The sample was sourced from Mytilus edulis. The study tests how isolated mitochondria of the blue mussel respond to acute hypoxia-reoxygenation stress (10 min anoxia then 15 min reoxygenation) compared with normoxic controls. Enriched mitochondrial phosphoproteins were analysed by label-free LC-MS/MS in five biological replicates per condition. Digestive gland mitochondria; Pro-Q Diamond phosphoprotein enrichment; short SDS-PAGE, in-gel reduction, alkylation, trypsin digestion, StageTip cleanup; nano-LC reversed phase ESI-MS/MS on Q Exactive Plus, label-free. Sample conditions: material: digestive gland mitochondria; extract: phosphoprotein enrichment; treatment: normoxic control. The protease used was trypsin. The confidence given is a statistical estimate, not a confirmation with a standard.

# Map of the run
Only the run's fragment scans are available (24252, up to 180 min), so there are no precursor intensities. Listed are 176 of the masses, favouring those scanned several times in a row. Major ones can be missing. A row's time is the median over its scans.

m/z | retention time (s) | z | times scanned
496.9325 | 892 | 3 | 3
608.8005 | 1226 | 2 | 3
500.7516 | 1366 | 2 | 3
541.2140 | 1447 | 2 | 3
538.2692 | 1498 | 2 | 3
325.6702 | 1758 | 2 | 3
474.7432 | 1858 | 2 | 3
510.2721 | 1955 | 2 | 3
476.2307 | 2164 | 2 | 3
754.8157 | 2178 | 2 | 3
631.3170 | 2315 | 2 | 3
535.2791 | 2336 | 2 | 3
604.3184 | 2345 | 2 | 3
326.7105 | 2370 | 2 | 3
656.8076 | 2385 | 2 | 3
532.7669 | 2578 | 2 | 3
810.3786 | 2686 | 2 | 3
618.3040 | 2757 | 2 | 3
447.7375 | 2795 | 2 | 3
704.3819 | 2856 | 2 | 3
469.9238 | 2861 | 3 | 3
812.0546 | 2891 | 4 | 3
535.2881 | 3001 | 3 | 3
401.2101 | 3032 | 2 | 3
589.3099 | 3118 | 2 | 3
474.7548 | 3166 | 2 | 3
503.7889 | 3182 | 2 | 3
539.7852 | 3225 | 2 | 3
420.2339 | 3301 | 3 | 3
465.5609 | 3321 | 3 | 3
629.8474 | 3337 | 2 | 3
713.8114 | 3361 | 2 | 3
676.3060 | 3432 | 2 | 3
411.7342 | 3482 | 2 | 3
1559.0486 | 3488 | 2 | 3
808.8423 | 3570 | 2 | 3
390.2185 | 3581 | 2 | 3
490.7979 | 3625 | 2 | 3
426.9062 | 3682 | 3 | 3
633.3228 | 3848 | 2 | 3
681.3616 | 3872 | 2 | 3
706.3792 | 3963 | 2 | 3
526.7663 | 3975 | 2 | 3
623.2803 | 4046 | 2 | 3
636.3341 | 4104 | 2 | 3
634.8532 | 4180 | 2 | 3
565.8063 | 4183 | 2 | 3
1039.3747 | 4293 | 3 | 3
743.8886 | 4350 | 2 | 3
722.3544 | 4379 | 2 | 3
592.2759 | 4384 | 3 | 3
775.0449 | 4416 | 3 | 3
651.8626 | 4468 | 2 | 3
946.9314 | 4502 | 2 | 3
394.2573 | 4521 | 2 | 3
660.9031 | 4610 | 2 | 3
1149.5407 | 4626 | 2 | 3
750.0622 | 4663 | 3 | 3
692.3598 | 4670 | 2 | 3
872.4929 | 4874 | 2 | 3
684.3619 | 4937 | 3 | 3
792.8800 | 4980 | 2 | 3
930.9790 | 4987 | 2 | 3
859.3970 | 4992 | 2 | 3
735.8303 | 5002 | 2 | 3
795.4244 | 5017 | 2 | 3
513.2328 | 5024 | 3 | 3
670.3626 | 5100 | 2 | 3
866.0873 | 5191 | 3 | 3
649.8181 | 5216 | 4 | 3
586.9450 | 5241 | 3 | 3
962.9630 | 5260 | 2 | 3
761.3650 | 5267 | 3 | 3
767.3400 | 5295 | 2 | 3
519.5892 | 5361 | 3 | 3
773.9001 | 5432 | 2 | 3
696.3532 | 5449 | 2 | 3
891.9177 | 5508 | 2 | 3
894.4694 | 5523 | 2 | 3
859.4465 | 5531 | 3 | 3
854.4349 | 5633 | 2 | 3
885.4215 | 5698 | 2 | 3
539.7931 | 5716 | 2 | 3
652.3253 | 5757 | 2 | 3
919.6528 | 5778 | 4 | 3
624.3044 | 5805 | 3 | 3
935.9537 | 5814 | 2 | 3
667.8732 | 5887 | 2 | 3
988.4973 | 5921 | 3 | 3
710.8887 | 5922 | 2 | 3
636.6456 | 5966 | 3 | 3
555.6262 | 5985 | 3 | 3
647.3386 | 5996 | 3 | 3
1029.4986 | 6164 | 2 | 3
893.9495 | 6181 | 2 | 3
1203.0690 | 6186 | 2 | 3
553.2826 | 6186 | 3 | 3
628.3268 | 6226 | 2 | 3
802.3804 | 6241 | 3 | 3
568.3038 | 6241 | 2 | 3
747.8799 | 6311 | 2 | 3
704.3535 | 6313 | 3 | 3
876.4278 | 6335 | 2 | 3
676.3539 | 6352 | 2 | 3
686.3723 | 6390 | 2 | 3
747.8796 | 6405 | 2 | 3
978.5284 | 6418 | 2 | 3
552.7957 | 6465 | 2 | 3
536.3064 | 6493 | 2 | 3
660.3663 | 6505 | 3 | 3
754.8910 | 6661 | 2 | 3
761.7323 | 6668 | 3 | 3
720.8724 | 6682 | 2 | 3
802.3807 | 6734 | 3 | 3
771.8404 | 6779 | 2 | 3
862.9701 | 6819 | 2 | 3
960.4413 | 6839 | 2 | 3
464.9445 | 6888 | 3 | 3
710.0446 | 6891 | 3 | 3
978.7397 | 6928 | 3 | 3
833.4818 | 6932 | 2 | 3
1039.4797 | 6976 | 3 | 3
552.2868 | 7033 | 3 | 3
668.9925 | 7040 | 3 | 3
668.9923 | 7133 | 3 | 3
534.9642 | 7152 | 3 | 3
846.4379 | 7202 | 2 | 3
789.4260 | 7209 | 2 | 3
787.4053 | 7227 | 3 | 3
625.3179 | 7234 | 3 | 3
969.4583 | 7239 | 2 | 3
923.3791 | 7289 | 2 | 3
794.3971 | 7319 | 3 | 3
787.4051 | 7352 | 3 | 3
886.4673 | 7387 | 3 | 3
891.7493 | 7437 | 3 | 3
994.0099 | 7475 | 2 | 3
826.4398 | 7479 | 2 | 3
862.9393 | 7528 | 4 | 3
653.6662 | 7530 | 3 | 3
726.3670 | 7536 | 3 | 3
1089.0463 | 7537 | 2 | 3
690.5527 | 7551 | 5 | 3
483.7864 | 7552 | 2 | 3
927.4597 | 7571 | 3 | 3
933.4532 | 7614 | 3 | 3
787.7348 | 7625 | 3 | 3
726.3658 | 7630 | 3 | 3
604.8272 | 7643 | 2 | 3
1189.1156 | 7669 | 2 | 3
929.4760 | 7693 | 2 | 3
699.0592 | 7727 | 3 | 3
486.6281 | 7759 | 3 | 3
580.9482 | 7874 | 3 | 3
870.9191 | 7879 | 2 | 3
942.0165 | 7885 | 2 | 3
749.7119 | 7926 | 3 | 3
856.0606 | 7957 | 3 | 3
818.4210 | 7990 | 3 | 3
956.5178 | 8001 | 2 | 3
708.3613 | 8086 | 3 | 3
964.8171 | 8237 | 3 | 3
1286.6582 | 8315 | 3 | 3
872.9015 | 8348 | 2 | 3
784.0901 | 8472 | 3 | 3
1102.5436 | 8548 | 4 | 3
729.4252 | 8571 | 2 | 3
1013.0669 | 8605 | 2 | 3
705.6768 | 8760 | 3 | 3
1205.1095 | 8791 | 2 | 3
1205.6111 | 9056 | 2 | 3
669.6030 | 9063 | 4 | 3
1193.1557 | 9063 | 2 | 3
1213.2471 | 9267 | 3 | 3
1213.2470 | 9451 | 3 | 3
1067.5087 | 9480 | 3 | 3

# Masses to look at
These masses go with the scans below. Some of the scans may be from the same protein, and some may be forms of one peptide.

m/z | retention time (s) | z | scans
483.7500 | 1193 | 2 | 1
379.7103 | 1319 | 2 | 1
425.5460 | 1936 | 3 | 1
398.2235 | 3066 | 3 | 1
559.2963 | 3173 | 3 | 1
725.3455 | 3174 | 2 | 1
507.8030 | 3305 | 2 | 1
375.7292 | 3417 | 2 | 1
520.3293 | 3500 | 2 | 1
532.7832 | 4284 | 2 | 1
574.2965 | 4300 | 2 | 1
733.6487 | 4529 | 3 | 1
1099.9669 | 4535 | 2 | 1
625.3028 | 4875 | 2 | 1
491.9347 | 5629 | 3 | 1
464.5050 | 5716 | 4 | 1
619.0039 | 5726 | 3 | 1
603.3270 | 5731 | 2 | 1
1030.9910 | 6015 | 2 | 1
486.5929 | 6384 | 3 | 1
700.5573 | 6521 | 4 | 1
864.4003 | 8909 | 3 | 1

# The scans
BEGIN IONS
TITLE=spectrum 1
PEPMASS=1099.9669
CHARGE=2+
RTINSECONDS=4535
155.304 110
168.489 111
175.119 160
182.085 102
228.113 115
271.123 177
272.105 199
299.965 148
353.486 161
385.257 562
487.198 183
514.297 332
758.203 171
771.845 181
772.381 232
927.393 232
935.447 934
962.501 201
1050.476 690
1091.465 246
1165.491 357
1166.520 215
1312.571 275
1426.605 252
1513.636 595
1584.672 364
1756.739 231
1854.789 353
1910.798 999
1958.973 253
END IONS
Identified fragments:
175.119  y1 +R
385.257  y3 +PL
514.297  y4 +E
772.381  y6 +EE
935.447  y7 +Y
1050.476  y8 +D
1165.491  y9 +D
1312.571  y10 +F
1426.605  y11 +N
1513.636  y12 +S
1584.672  y13 +A
1756.739  y15 +GD
927.393  y16^2+ +P
1910.798  y17 +G
271.123  b2-H2O
272.105  b2-NH3
1091.465  parent-NH3^2+
Top hit: C[Carbamidomethyl]KGPGDASNFDDYEEEPLR
Confidence: 99%
Not ruled out: none
Source protein: cAMP-dependent protein kinase (MEDL_6156, A0A8S3Q8S5)

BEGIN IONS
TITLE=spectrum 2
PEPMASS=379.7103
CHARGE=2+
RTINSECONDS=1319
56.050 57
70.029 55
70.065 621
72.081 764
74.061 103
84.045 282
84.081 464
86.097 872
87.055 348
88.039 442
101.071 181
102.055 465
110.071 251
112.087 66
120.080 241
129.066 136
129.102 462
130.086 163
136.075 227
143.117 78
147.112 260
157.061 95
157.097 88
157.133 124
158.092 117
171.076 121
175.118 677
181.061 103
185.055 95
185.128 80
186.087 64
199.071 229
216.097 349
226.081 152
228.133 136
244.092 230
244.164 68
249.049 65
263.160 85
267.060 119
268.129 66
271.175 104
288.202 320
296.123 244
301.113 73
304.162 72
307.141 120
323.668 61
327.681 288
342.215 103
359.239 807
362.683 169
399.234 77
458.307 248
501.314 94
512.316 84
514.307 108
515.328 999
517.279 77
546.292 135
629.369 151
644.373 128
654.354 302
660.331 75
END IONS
Identified fragments:
175.118  y1 +R
288.202  y2 +I
359.239  y3 +A
458.307  y4 +V
515.328  y5 +G
644.373  y6 +E
244.092  b2 +NE
301.113  b3 +G
158.092  y1-NH3
271.175  y2-NH3
342.215  y3-NH3
226.081  b2-H2O
87.055  a1
216.097  a2
129.102  internal GV-CO
157.097  internal GV
157.133  internal AI-CO
185.128  internal AI
228.133  internal GVA
72.081  V immonium
84.045  E-H2O immonium
86.097  L/I immonium
102.055  E immonium
112.087  R-NH3 immonium
Top hit: NEGVAIR
Confidence: 99%
Not ruled out: none
Source protein: RP-S7 (MEDL_6582, A0A8S3QBM3)

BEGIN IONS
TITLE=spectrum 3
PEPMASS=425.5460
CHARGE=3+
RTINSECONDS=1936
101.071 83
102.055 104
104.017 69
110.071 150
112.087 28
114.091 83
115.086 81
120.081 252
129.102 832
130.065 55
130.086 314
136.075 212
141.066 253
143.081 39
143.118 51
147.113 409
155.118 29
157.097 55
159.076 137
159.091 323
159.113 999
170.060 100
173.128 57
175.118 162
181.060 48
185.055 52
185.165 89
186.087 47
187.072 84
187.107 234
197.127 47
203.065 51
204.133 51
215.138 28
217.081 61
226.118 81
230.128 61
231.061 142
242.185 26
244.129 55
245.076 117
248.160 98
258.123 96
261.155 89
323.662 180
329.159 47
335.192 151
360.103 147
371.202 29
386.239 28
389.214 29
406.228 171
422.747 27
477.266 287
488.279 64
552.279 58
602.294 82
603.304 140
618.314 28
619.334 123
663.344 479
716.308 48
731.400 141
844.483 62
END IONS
Identified fragments:
147.113  y1 +K
261.155  y2 +N
389.214  y3 +Q
488.279  y4 +V
603.304  y5 +D
731.400  y6 +K
844.483  y7 +L
422.747  y7^2+
602.294  y10^2+ +DDE
187.072  b2 +AD
129.102  y1-H2O
130.086  y1-NH3
244.129  y2-NH3
371.202  y3-H2O
159.076  a2
101.071  Q immonium
102.055  E immonium
Top hit: ADDELKDVQNK
Confidence: 99%
Not ruled out: none
Source protein: STIM2 (MEDL_51879, A0A8S3U2D4)

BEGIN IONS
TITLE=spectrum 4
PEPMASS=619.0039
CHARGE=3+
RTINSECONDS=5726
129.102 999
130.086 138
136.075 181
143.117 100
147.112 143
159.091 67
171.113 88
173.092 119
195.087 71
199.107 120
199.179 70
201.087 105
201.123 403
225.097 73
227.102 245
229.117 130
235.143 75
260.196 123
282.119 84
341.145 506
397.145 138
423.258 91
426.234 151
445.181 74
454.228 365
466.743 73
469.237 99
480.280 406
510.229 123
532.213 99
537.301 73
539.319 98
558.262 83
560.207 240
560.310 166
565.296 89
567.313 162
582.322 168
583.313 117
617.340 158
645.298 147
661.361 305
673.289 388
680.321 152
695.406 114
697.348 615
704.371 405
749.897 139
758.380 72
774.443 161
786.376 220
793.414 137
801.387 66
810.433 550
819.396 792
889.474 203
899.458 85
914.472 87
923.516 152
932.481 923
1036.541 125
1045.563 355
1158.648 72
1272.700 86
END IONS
Identified fragments:
147.112  y1 +K
260.196  y2 +L
423.258  y3 +Y
480.280  y4 +G
617.340  y5 +H
704.371  y6 +S
819.396  y7 +D
932.481  y8 +I
466.743  y8^2+
1045.563  y9 +L
1158.648  y10 +L
1272.700  y11 +N
749.897  y13^2+ +PE
229.117  b2 +DL
697.348  b6
810.433  b7 +L
923.516  b8 +L
129.102  y1-H2O
130.086  y1-NH3
801.387  y7-H2O
914.472  y8-H2O
565.296  b5-H2O
680.321  b6-NH3
793.414  b7-NH3
567.313  b10-H2O^2+
201.123  a2
195.087  internal HG
199.107  internal PE-CO
225.097  internal SH
227.102  internal PE
282.119  internal SHG
341.145  internal PEN
397.145  internal DSHG
445.181  internal SHGY
454.228  internal PENL
469.237  internal KPEN
136.075  Y immonium
Top hit: DLKPENLLIDSHGYLK
Confidence: 99%
Not ruled out: none
Source protein: cAMP-dependent protein kinase (MEDL_6156, A0A8S3Q8S5)

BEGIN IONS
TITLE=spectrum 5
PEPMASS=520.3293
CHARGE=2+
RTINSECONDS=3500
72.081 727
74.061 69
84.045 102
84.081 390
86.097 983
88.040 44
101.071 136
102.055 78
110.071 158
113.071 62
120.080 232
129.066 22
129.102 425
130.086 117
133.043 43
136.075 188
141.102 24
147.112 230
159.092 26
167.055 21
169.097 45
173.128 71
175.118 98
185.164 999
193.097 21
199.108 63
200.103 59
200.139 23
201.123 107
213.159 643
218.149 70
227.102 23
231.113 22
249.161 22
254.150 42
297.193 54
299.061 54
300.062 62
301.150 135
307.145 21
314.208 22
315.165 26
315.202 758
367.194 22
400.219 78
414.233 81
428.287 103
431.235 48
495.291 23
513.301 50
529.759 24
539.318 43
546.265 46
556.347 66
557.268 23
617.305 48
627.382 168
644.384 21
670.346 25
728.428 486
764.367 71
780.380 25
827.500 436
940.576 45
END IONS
Identified fragments:
147.112  y1 +K
218.149  y2 +A
315.202  y3 +P
428.287  y4 +L
556.347  y5 +Q
627.382  y6 +A
728.428  y7 +T
827.500  y8 +V
940.576  y9 +L
213.159  b2 +VL
129.102  y1-H2O
130.086  y1-NH3
200.139  y2-H2O
201.123  y2-NH3
297.193  y3-H2O
539.318  y5-NH3
185.164  a2
141.102  internal PA-CO
169.097  internal PA
200.103  internal AQ
301.150  internal TAQ
314.208  internal LVT
400.219  internal VTAQ
414.233  internal TAQL
72.081  V immonium
74.061  T immonium
84.045  Q-NH3 immonium
84.081  K-NH3 immonium
86.097  L/I immonium
101.071  Q immonium
Top hit: VLVTAQLPAK
Confidence: 99%
Not ruled out: none
Source protein: Transglutaminase-like domain-containing protein (MEDL_2369, A0A8S3PUC9)

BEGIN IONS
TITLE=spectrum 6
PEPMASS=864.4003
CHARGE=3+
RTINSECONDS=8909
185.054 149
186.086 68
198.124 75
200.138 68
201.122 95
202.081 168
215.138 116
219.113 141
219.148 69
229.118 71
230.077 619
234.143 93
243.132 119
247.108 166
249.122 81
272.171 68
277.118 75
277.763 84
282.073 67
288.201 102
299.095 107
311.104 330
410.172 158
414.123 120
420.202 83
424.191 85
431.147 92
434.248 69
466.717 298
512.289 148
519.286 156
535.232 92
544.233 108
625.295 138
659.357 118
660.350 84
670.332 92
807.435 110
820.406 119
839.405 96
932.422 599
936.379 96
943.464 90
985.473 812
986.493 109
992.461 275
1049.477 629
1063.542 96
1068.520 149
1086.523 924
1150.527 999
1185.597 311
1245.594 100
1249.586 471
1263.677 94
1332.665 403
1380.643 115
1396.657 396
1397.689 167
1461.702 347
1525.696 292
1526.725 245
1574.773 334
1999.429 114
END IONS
Identified fragments:
288.201  y2 +LR
512.289  y4 +SH
659.357  y5 +F
992.461  y8 +GEM[Oxidation]
1049.477  y9 +G
1150.527  y10 +T
1249.586  y11 +V
625.295  y11^2+
1396.657  y12 +F
1525.696  y13 +E
230.077  b2 +DN
431.147  b4 +SN
544.233  b5 +L
985.473  y9-CH4SO
1086.523  y10-CH4SO
1185.597  y11-CH4SO
1332.665  y12-CH4SO
1461.702  y13-CH4SO
1574.773  y14-CH4SO
299.095  b3-H2O
414.123  b4-NH3
936.379  b8-NH3
202.081  a2
410.172  internal YM[Oxidation]V
Top hit: DNSNLYM[Oxidation]VLEFVTGGEM[Oxidation]FSHLR
Confidence: 99%
Not ruled out: none
Source protein: cAMP-dependent protein kinase (MEDL_6156, A0A8S3Q8S5)

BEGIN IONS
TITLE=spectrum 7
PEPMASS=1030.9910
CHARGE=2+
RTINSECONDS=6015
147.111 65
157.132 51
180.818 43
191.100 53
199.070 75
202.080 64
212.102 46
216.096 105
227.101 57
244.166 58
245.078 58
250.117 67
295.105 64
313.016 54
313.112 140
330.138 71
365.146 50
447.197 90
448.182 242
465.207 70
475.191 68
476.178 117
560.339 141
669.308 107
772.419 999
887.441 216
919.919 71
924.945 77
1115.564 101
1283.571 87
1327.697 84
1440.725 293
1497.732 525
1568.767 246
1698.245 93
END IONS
Identified fragments:
147.111  y1 +K
560.339  y5
772.419  y7 +PD
887.441  y8 +D
1115.564  y10 +DL
1440.725  y13 +PID
1497.732  y14 +G
1568.767  y15 +A
216.096  b2 +QS
330.138  b3 +N
199.070  b2-NH3
313.112  b3-NH3
475.191  b4-H2O
476.178  b4-NH3
202.080  internal SN
365.146  internal SNY
669.308  internal PIDDLD
Top hit: QSNYAGPIDDLDPDSNVLK
Confidence: 99%
Not ruled out: none
Source protein: Exocyst complex component Sec8 (MEDL_23545, A0A8S3RMI5)

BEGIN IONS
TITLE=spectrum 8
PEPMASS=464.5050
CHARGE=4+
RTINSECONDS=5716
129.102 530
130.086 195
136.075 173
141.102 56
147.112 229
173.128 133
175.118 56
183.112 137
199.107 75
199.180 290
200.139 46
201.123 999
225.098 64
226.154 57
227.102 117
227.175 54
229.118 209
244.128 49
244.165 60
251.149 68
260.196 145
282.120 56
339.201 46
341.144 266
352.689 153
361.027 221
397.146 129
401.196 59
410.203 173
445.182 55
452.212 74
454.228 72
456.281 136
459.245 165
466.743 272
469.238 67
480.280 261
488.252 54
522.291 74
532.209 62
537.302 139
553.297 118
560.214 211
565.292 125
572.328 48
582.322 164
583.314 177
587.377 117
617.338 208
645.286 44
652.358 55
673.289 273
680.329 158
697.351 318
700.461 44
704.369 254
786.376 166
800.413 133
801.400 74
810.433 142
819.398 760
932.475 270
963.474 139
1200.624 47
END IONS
The same neutral mass as scan 4, in a different charge state and at about the same time. Recurring here: that scan's y1, y2, y4, y5, y6, y7, y8 and y8^2+.
Identified fragments:
147.112  y1 +K
260.196  y2 +L
480.280  y4 +GY
617.338  y5 +H
704.369  y6 +S
352.689  y6^2+
819.398  y7 +D
410.203  y7^2+
932.475  y8 +I
466.743  y8^2+
229.118  b2 +DL
697.351  b6
810.433  b7 +L
459.245  b12^3+
129.102  y1-H2O
130.086  y1-NH3
401.196  y7-H2O^2+
339.201  b3-H2O
565.292  b5-H2O
680.329  b6-NH3
201.123  a2
199.107  internal PE-CO
199.180  internal LL-CO
225.098  internal SH
226.154  internal KP
227.102  internal PE
227.175  internal LL
282.120  internal SHG
341.144  internal PEN
397.146  internal DSHG
445.182  internal SHGY
454.228  internal PENL
469.238  internal KPEN
136.075  Y immonium
Top hit: DLKPENLLIDSHGYLK
Confidence: 99%
Not ruled out: none
Source protein: cAMP-dependent protein kinase (MEDL_6156, A0A8S3Q8S5)

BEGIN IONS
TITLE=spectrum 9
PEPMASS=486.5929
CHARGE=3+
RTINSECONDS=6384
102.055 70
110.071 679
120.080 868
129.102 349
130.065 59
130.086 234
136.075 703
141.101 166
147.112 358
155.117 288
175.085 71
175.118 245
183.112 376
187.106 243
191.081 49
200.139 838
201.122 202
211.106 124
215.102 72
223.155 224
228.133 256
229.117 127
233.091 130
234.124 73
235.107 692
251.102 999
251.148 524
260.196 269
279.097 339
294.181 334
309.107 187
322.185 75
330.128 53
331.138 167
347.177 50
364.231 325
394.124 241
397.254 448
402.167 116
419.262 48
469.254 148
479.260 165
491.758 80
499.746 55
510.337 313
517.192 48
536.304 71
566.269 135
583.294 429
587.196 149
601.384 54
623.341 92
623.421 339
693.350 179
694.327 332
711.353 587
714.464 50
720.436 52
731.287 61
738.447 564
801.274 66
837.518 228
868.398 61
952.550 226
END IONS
Identified fragments:
147.112  y1 +K
260.196  y2 +L
397.254  y3 +H
510.337  y4 +L
623.421  y5 +L
738.447  y6 +D
837.518  y7 +V
419.262  y7^2+
952.550  y8 +D
228.133  b2 +NL
129.102  y1-H2O
130.086  y1-NH3
720.436  y6-H2O
211.106  b2-NH3
200.139  a2
330.128  internal DVD
364.231  internal LLH
394.124  internal DYD
479.260  internal DLLH
110.071  H immonium
136.075  Y immonium
Top hit: NLDYDVDLLHLK
Confidence: 99%
Not ruled out: none
Source protein: VPS13A_C (MEDL_8474, A0A8S3QBH1)

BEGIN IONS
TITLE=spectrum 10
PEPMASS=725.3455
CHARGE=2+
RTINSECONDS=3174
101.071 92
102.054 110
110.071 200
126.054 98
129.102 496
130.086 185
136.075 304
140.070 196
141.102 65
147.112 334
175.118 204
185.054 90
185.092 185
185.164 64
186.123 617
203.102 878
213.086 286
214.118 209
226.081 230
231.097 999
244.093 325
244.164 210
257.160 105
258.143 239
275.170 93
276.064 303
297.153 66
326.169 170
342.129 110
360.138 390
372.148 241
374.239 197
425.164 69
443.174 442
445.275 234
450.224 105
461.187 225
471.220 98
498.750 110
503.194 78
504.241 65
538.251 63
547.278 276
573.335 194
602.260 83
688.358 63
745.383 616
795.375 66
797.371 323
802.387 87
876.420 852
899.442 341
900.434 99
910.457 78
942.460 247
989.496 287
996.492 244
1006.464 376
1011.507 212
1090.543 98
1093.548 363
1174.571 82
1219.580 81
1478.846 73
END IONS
Identified fragments:
147.112  y1 +K
275.170  y2 +Q
374.239  y3 +V
445.275  y4 +A
573.335  y5 +Q
688.358  y6 +D
745.383  y7 +G
876.420  y8 +M
989.496  y9 +I
1090.543  y10 +T
1219.580  y11 +E
231.097  b2 +TE
360.138  b3 +E
461.187  b4 +T
129.102  y1-H2O
130.086  y1-NH3
257.160  y2-H2O
258.143  y2-NH3
213.086  b2-H2O
342.129  b3-H2O
443.174  b4-H2O
203.102  a2
244.093  internal DQ
372.148  internal GDQA
101.071  Q immonium
102.054  E immonium
Top hit: TEETIMGDQAVQK
Confidence: 99%
Not ruled out: none
Source protein: RP-S7 (MEDL_6582, A0A8S3QBM3)

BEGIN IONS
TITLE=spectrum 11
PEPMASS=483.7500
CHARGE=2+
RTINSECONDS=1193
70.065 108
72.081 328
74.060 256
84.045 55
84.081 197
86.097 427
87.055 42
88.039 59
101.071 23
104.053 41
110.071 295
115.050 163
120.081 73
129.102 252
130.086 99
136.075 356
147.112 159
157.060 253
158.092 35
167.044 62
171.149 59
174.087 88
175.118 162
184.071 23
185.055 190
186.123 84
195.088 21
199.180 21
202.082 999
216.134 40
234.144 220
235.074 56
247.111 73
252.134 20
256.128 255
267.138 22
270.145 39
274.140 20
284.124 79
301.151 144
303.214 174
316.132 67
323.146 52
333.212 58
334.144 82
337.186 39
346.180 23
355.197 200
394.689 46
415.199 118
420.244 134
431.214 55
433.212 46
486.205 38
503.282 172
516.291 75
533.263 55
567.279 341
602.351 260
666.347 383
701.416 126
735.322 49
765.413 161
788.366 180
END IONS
Identified fragments:
147.112  y1 +K
234.144  y2 +S
333.212  y3 +V
420.244  y4 +S
567.279  y5 +M[Oxidation]
666.347  y6 +V
765.413  y7 +V
202.082  b2 +SN
301.151  b3 +V
129.102  y1-H2O
130.086  y1-NH3
216.134  y2-H2O
503.282  y5-CH4SO
602.351  y6-CH4SO
701.416  y7-CH4SO
184.071  b2-H2O
185.055  b2-NH3
284.124  b3-NH3
174.087  a2
256.128  internal SVS-H2O
274.140  internal SVS
316.132  internal VM[Oxidation]S-H2O
334.144  internal VM[Oxidation]S
346.180  internal VVM[Oxidation]
433.212  internal VVM[Oxidation]S
72.081  V immonium
84.081  K-NH3 immonium
87.055  N immonium
104.053  M immonium
Top hit: SNVVM[Oxidation]SVSK
Confidence: 99%
Not ruled out: none
Source protein: ATP8 (F8R4Z3)

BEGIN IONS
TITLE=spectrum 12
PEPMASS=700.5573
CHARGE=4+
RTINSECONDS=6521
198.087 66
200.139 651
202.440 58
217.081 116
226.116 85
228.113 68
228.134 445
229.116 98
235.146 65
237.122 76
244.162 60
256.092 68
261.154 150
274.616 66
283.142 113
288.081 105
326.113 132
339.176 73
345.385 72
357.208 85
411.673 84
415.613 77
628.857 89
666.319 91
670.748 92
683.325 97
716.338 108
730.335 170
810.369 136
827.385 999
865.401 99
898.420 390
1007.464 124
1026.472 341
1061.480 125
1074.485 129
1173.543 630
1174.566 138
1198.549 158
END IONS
Identified fragments:
261.154  y2 +NK
730.335  y6
827.385  y7 +P
898.420  y8 +A
1061.480  y9 +Y
1198.549  y10 +H
288.081  b3 +DGD
Top hit: DGDTYTHIC[Carbamidomethyl]QYFVHYAPPDEQNK with an M+1 precursor
Confidence: 75%
Not ruled out: DGDTYTHIC[Carbamidomethyl]Q[Deamidated]YFVHYAPPDEQNK (confidence 15%)
Source protein: Transglutaminase-like domain-containing protein (MEDL_2369, A0A8S3PUC9)

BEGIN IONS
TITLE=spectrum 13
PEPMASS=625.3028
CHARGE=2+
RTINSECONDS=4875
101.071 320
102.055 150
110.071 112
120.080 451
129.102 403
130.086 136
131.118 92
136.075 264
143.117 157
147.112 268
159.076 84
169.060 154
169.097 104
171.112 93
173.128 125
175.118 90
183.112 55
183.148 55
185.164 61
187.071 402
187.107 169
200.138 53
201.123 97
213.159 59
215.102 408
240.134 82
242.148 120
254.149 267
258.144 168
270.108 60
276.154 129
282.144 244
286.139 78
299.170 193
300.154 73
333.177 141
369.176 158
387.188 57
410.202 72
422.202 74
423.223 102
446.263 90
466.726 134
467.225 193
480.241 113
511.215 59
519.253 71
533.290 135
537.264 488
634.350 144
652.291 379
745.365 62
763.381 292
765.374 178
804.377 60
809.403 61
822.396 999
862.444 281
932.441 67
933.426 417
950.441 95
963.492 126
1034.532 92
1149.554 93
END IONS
Identified fragments:
147.112  y1 +K
276.154  y2 +E
423.223  y3 +F
480.241  y4 +G
537.264  y5 +G
652.291  y6 +D
765.374  y7 +L
822.396  y8 +G
187.071  b2 +EG
300.154  b3 +L
129.102  y1-H2O
130.086  y1-NH3
258.144  y2-H2O
519.253  y5-H2O
804.377  y8-H2O
932.441  y9-H2O
933.426  y9-NH3
466.726  y9-H2O^2+
169.060  b2-H2O
282.144  b3-H2O
410.202  b4-H2O
467.225  b5-H2O
102.055  a1
159.076  a2
143.117  internal GL-CO
171.112  internal GL
242.148  internal LQ
286.139  internal GLD
299.170  internal GLQ
101.071  Q immonium
120.080  F immonium
Top hit: EGLQGLDGGFEK
Confidence: 99%
Not ruled out: none
Source protein: ATP8 (F8R4Z3)

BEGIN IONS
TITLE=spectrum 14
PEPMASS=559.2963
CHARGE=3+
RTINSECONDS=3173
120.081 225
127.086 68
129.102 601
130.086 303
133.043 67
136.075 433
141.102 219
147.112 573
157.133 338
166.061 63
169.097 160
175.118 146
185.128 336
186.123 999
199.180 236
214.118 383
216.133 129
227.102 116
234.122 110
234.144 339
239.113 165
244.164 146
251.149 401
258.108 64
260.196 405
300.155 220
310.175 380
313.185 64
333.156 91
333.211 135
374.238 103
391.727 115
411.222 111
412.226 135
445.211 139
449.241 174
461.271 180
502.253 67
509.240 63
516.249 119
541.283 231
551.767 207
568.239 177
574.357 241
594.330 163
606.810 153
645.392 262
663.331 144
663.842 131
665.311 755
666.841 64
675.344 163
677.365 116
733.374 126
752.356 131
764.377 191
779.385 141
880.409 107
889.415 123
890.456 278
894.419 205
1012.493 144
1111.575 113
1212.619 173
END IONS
Identified fragments:
147.112  y1 +K
234.144  y2 +S
333.211  y3 +V
461.271  y4 +Q
574.357  y5 +I
645.392  y6 +A
391.727  y7^2+ +H
449.241  y8^2+ +D
1012.493  y9 +D
1111.575  y10 +V
1212.619  y11 +T
606.810  y11^2+
675.344  y12^2+ +H
214.118  b2 +NV
894.419  b8
516.249  b9^2+ +H
551.767  b10^2+ +A
129.102  y1-H2O
130.086  y1-NH3
216.133  y2-H2O
310.175  b3-NH3
663.331  b12-H2O^2+
186.123  a2
157.133  internal AI-CO
185.128  internal AI
239.113  internal HT
251.149  internal LH
313.185  internal AIQ
Top hit: NVLHTVDDHAIQVSK
Confidence: 99%
Not ruled out: none
Source protein: Transglutaminase-like domain-containing protein (MEDL_2369, A0A8S3PUC9)

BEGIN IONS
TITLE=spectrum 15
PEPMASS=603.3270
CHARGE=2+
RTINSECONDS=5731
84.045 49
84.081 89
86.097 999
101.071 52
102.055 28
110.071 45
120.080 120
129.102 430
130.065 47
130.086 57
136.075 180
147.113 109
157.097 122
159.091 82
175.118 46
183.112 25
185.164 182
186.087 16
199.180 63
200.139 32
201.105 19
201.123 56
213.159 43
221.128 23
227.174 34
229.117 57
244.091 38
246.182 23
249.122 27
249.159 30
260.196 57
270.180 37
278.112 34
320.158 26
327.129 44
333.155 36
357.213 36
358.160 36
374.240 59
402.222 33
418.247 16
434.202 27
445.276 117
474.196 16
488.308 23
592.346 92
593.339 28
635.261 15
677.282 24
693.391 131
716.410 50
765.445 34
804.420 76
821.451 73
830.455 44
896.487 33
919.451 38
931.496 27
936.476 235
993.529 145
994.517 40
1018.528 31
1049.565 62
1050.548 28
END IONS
Identified fragments:
147.113  y1 +K
260.196  y2 +I
374.240  y3 +N
445.276  y4 +A
592.346  y5 +F
693.391  y6 +T
821.451  y7 +Q
936.476  y8 +D
1049.565  y9 +I
157.097  b2 +GV
270.180  b3 +I
130.086  y1-NH3
357.213  y3-NH3
804.420  y7-NH3
402.222  y7-H2O^2+
919.451  y8-NH3
129.102  a2
185.164  internal VI-CO
186.087  internal AN
201.123  internal ID-CO
213.159  internal VI
221.128  internal TF-CO
229.117  internal ID
244.091  internal DQ
249.122  internal TF
320.158  internal TFA
333.155  internal FAN
434.202  internal TFAN
84.045  Q-NH3 immonium
84.081  K-NH3 immonium
86.097  L/I immonium
101.071  Q immonium
120.080  F immonium
Top hit: GVIDQTFANIK
Confidence: 99%
Not ruled out: none
Source protein: RP-S7 (MEDL_6582, A0A8S3QBM3)

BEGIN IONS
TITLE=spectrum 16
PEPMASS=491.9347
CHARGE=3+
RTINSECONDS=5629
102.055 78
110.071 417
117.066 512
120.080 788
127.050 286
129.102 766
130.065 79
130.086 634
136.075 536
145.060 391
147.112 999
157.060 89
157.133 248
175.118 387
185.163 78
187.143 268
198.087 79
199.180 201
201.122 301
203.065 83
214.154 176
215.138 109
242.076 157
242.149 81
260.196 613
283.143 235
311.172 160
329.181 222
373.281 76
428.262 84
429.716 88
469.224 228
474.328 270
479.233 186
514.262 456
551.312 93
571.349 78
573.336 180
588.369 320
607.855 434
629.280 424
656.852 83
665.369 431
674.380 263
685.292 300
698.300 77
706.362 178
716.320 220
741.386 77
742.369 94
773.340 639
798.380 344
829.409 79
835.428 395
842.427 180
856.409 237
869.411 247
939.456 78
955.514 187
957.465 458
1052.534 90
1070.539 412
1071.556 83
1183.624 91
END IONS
Identified fragments:
147.112  y1 +K
260.196  y2 +I
373.281  y3 +L
187.143  y3^2+
474.328  y4 +T
588.369  y5 +N
551.312  y9^2+
607.855  y10^2+ +L
665.369  y11^2+ +D
145.060  b2 +GS
773.340  b7
129.102  y1-H2O
130.086  y1-NH3
571.349  y5-NH3
656.852  y11-NH3^2+
127.050  b2-H2O
242.076  b3-H2O
117.066  a2
311.172  internal INT-H2O
329.181  internal INT
514.262  internal DLRE
102.055  E immonium
Top hit: GSDLREDINTLIK
Confidence: 99%
Not ruled out: none
Source protein: 1-phosphatidylinositol 4-kinase (MEDL_59695, A0A8S3UPF6)

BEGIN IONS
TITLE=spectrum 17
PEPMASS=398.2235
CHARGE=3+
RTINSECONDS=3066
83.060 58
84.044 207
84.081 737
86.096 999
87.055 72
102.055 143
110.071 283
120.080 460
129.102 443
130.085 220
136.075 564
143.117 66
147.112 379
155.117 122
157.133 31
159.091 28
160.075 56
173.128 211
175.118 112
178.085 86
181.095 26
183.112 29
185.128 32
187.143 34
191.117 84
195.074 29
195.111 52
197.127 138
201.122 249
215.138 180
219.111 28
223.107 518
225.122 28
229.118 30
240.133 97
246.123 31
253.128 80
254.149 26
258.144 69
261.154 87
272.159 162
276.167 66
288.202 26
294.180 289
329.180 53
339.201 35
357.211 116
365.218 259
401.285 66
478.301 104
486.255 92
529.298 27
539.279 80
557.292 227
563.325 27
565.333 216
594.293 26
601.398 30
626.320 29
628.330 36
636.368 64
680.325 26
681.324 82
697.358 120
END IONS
Identified fragments:
147.112  y1 +K
294.180  y2 +F
365.218  y3 +A
183.112  y3^2+
478.301  y4 +L
565.333  y5 +S
636.368  y6 +A
258.144  b2 +KE
357.211  b3 +V
486.255  b4 +E
557.292  b5 +A
628.330  b6 +A
129.102  y1-H2O
130.085  y1-NH3
240.133  b2-H2O
339.201  b3-H2O
539.279  b5-H2O
529.298  a5
157.133  internal LA-CO
173.128  internal SL-CO
185.128  internal LA
191.117  internal AF-CO
201.122  internal SL
219.111  internal AF
229.118  internal EV
254.149  internal ASL-H2O
272.159  internal ASL
84.044  E-H2O immonium
84.081  K-NH3 immonium
86.096  L/I immonium
102.055  E immonium
120.080  F immonium
Top hit: KEVEAASLAFK
Confidence: 99%
Not ruled out: none
Source protein: Glucosidase 2 subunit beta (MEDL_37522, A0A8S3SXE6)

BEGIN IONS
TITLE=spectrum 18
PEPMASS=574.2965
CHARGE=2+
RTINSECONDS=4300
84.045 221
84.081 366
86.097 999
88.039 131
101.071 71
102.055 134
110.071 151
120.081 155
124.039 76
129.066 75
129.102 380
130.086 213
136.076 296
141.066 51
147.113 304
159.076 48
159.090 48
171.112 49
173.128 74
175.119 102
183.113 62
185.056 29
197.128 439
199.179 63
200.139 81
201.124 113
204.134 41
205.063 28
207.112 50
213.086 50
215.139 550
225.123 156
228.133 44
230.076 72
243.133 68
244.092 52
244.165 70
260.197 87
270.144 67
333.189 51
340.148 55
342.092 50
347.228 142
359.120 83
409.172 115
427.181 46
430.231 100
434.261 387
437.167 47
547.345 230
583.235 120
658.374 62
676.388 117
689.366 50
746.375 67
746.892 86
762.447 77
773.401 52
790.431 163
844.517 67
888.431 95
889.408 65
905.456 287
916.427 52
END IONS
Identified fragments:
147.113  y1 +K
260.197  y2 +I
347.228  y3 +S
434.261  y4 +S
547.345  y5 +L
676.388  y6 +E
790.431  y7 +N
905.456  y8 +D
243.133  b2 +EL
129.102  y1-H2O
130.086  y1-NH3
658.374  y6-H2O
773.401  y7-NH3
888.431  y8-NH3
225.123  b2-H2O
340.148  b3-H2O
583.235  b5-H2O
102.055  a1
215.139  a2
173.128  internal LS-CO
183.113  internal LS-H2O
201.124  internal LS
230.076  internal DN
244.092  internal NE
359.120  internal DNE
84.045  E-H2O immonium
84.081  K-NH3 immonium
86.097  L/I immonium
88.039  D immonium
Top hit: ELDNELSSIK
Confidence: 99%
Not ruled out: none
Source protein: Glucosidase 2 subunit beta (MEDL_37522, A0A8S3SXE6)

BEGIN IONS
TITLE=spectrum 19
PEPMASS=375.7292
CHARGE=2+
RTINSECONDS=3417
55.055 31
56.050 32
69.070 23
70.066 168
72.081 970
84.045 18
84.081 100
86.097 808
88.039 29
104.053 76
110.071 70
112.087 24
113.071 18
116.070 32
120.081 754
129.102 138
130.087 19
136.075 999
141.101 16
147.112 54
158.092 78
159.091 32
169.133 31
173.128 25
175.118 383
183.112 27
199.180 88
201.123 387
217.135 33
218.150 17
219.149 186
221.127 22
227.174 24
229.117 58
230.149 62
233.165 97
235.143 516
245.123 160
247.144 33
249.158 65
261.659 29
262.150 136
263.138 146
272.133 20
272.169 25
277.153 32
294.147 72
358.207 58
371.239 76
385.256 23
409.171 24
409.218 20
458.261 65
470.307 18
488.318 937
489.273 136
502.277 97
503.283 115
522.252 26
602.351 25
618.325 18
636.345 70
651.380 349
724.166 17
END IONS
Identified fragments: none made
Top hit: not identified

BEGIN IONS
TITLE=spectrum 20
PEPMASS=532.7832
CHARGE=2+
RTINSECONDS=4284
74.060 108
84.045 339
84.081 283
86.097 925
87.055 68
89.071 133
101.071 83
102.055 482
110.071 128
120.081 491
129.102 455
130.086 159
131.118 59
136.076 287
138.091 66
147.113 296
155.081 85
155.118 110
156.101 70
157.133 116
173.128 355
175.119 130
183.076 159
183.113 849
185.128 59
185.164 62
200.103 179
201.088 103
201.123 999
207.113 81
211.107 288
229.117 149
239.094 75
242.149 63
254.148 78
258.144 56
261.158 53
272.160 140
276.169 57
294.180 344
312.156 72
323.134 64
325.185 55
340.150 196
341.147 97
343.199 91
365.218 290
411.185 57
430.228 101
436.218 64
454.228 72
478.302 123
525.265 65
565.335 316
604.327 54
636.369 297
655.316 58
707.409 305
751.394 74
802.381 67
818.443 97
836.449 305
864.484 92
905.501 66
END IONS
Compared with scan 17, the neutral mass is about 128.10 Da lighter. Shared peaks include scan 17's y1, y2, y3, y4, y5 and y6. Moved by the same mass: that scan's b3 to 229.117 (b2 here).
Identified fragments:
147.113  y1 +K
294.180  y2 +F
365.218  y3 +A
478.302  y4 +L
565.335  y5 +S
636.369  y6 +A
707.409  y7 +A
836.449  y8 +E
229.117  b2 +EV
129.102  y1-H2O
130.086  y1-NH3
276.169  y2-H2O
818.443  y8-H2O
211.107  b2-H2O
340.150  b3-H2O
411.185  b4-H2O
102.055  a1
201.123  a2
157.133  internal LA-CO
183.076  internal EA-H2O
185.128  internal LA
201.088  internal EA
254.148  internal ASL-H2O
272.160  internal ASL
343.199  internal AASL
84.045  E-H2O immonium
84.081  K-NH3 immonium
86.097  L/I immonium
120.081  F immonium
Top hit: EVEAASLAFK
Confidence: 99%
Not ruled out: none
Source protein: Glucosidase 2 subunit beta (MEDL_37522, A0A8S3SXE6)

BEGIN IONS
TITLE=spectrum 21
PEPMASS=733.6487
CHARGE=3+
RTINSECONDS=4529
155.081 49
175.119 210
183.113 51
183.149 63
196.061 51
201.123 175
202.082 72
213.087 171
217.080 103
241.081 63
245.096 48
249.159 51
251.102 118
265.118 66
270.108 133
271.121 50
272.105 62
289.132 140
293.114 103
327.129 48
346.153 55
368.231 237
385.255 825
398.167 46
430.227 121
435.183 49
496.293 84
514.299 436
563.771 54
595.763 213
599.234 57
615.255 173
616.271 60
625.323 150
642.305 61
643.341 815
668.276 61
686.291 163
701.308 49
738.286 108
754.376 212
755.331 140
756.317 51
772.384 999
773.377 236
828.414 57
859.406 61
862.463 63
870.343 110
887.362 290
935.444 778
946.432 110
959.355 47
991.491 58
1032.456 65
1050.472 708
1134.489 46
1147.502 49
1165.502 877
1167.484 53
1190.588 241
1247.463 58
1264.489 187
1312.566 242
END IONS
Same neutral mass as scan 1, in a different charge state and at about the same time. The peaks in common include that scan's y1, y3, y4, y6, y7, y8, y9 and y10.
Identified fragments:
175.119  y1 +R
385.255  y3 +PL
514.299  y4 +E
643.341  y5 +E
772.384  y6 +E
935.444  y7 +Y
1050.472  y8 +D
1165.502  y9 +D
1312.566  y10 +F
289.132  b2 +C[Carbamidomethyl]K
346.153  b3 +G
615.255  b6 +PGD
686.291  b7 +A
887.362  b9 +SN
1264.489  b12 +FDD
368.231  y3-NH3
496.293  y4-H2O
625.323  y5-H2O
754.376  y6-H2O
1032.456  y8-H2O
271.121  b2-H2O
272.105  b2-NH3
668.276  b7-H2O
870.343  b9-NH3
435.183  b9-H2O^2+
1247.463  b12-NH3
155.081  internal GP
202.082  internal SN
265.118  internal YE-CO
270.108  internal PGD
293.114  internal YE
327.129  internal GPGD
Top hit: C[Carbamidomethyl]KGPGDASNFDDYEEEPLR
Confidence: 99%
Not ruled out: none
Source protein: cAMP-dependent protein kinase (MEDL_6156, A0A8S3Q8S5)

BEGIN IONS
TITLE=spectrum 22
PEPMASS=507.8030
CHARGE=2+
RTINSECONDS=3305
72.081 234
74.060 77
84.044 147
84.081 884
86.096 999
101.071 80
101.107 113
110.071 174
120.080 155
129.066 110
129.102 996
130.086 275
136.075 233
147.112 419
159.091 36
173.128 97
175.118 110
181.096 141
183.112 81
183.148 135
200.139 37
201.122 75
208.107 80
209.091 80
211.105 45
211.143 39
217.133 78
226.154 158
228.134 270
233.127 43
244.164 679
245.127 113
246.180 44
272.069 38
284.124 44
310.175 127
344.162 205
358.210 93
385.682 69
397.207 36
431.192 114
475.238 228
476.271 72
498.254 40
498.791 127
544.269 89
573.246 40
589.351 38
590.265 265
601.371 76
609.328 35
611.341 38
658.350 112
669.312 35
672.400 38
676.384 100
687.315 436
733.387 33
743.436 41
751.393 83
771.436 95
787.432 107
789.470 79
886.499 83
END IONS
Identified fragments:
147.112  y1 +K
244.164  y2 +P
601.371  y5 +PFI
672.400  y6 +A
787.432  y7 +D
886.499  y8 +V
658.350  b6
771.436  b7 +I
129.102  y1-H2O
130.086  y1-NH3
226.154  y2-H2O
211.143  b2-NH3
397.207  b4-NH3
101.107  a1
743.436  a7
498.791  parent-H2O^2+
284.124  internal DAP
358.210  internal PFI
431.192  internal DAPF
72.081  V immonium
84.081  K-NH3 immonium
86.096  L/I immonium
120.080  F immonium
Top hit: KVDAPFIPK
Confidence: 99%
Not ruled out: none
Source protein: cAMP-dependent protein kinase (MEDL_6156, A0A8S3Q8S5)

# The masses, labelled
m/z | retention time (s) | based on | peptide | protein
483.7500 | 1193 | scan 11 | SNVVM[Oxidation]SVSK | ATP8 (F8R4Z3)
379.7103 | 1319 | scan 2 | NEGVAIR | RP-S7 (A0A8S3QBM3)
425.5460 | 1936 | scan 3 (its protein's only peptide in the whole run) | ADDELKDVQNK | STIM2 (A0A8S3U2D4) (rests on one peptide)
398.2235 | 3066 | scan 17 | KEVEAASLAFK | Glucosidase 2 subunit beta (A0A8S3SXE6)
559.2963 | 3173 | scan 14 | NVLHTVDDHAIQVSK | Transglutaminase-like domain-containing protein (A0A8S3PUC9)
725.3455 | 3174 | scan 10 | TEETIMGDQAVQK | RP-S7 (A0A8S3QBM3)
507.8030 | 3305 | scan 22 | KVDAPFIPK | cAMP-dependent protein kinase (A0A8S3Q8S5)
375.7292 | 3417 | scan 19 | unassigned | -
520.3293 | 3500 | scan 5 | VLVTAQLPAK | Transglutaminase-like domain-containing protein (A0A8S3PUC9)
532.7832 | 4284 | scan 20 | EVEAASLAFK | Glucosidase 2 subunit beta (A0A8S3SXE6)
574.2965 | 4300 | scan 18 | ELDNELSSIK | Glucosidase 2 subunit beta (A0A8S3SXE6)
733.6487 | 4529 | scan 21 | C[Carbamidomethyl]KGPGDASNFDDYEEEPLR | cAMP-dependent protein kinase (A0A8S3Q8S5)
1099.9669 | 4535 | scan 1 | C[Carbamidomethyl]KGPGDASNFDDYEEEPLR | cAMP-dependent protein kinase (A0A8S3Q8S5)
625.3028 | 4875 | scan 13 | EGLQGLDGGFEK | ATP8 (F8R4Z3)
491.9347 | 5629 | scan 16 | GSDLREDINTLIK | 1-phosphatidylinositol 4-kinase (A0A8S3UPF6)
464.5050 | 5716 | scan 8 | DLKPENLLIDSHGYLK | cAMP-dependent protein kinase (A0A8S3Q8S5)
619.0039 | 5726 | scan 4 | DLKPENLLIDSHGYLK | cAMP-dependent protein kinase (A0A8S3Q8S5)
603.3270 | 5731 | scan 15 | GVIDQTFANIK | RP-S7 (A0A8S3QBM3)
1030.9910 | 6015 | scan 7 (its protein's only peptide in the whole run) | QSNYAGPIDDLDPDSNVLK | Exocyst complex component Sec8 (A0A8S3RMI5) (rests on one peptide)
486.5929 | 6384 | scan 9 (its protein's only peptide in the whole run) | NLDYDVDLLHLK | VPS13A_C (A0A8S3QBH1) (rests on one peptide)
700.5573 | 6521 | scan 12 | DGDTYTHIC[Carbamidomethyl]QYFVHYAPPDEQNK with an M+1 precursor (uncertain) | Transglutaminase-like domain-containing protein (A0A8S3PUC9)
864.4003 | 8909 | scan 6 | DNSNLYM[Oxidation]VLEFVTGGEM[Oxidation]FSHLR | cAMP-dependent protein kinase (A0A8S3Q8S5)

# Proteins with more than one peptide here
- Scans 1, 4, 6, 8, 21 and 22: 4 peptides of cAMP-dependent protein kinase (MEDL_6156, A0A8S3Q8S5). These scans cover residues 113-134, 167-182 and 378-405 of its 419 residues.
- Scans 2, 10 and 15: 3 peptides of RP-S7 (MEDL_6582, A0A8S3QBM3). These scans cover residues 68-80, 96-106 and 202-208 of its 230 residues.
- Scans 5, 12 and 14: 3 peptides of Transglutaminase-like domain-containing protein (MEDL_2369, A0A8S3PUC9). These scans cover residues 429-438, 453-475 and 643-657 of its 868 residues.
- Scans 11 and 13: 2 peptides of ATP8 (F8R4Z3). These scans cover residues 41-52 and 69-77 of its 84 residues.
- Scans 17, 18 and 20: 3 peptides of Glucosidase 2 subunit beta (MEDL_37522, A0A8S3SXE6). These scans cover residues 192-202 and 393-402 of its 533 residues.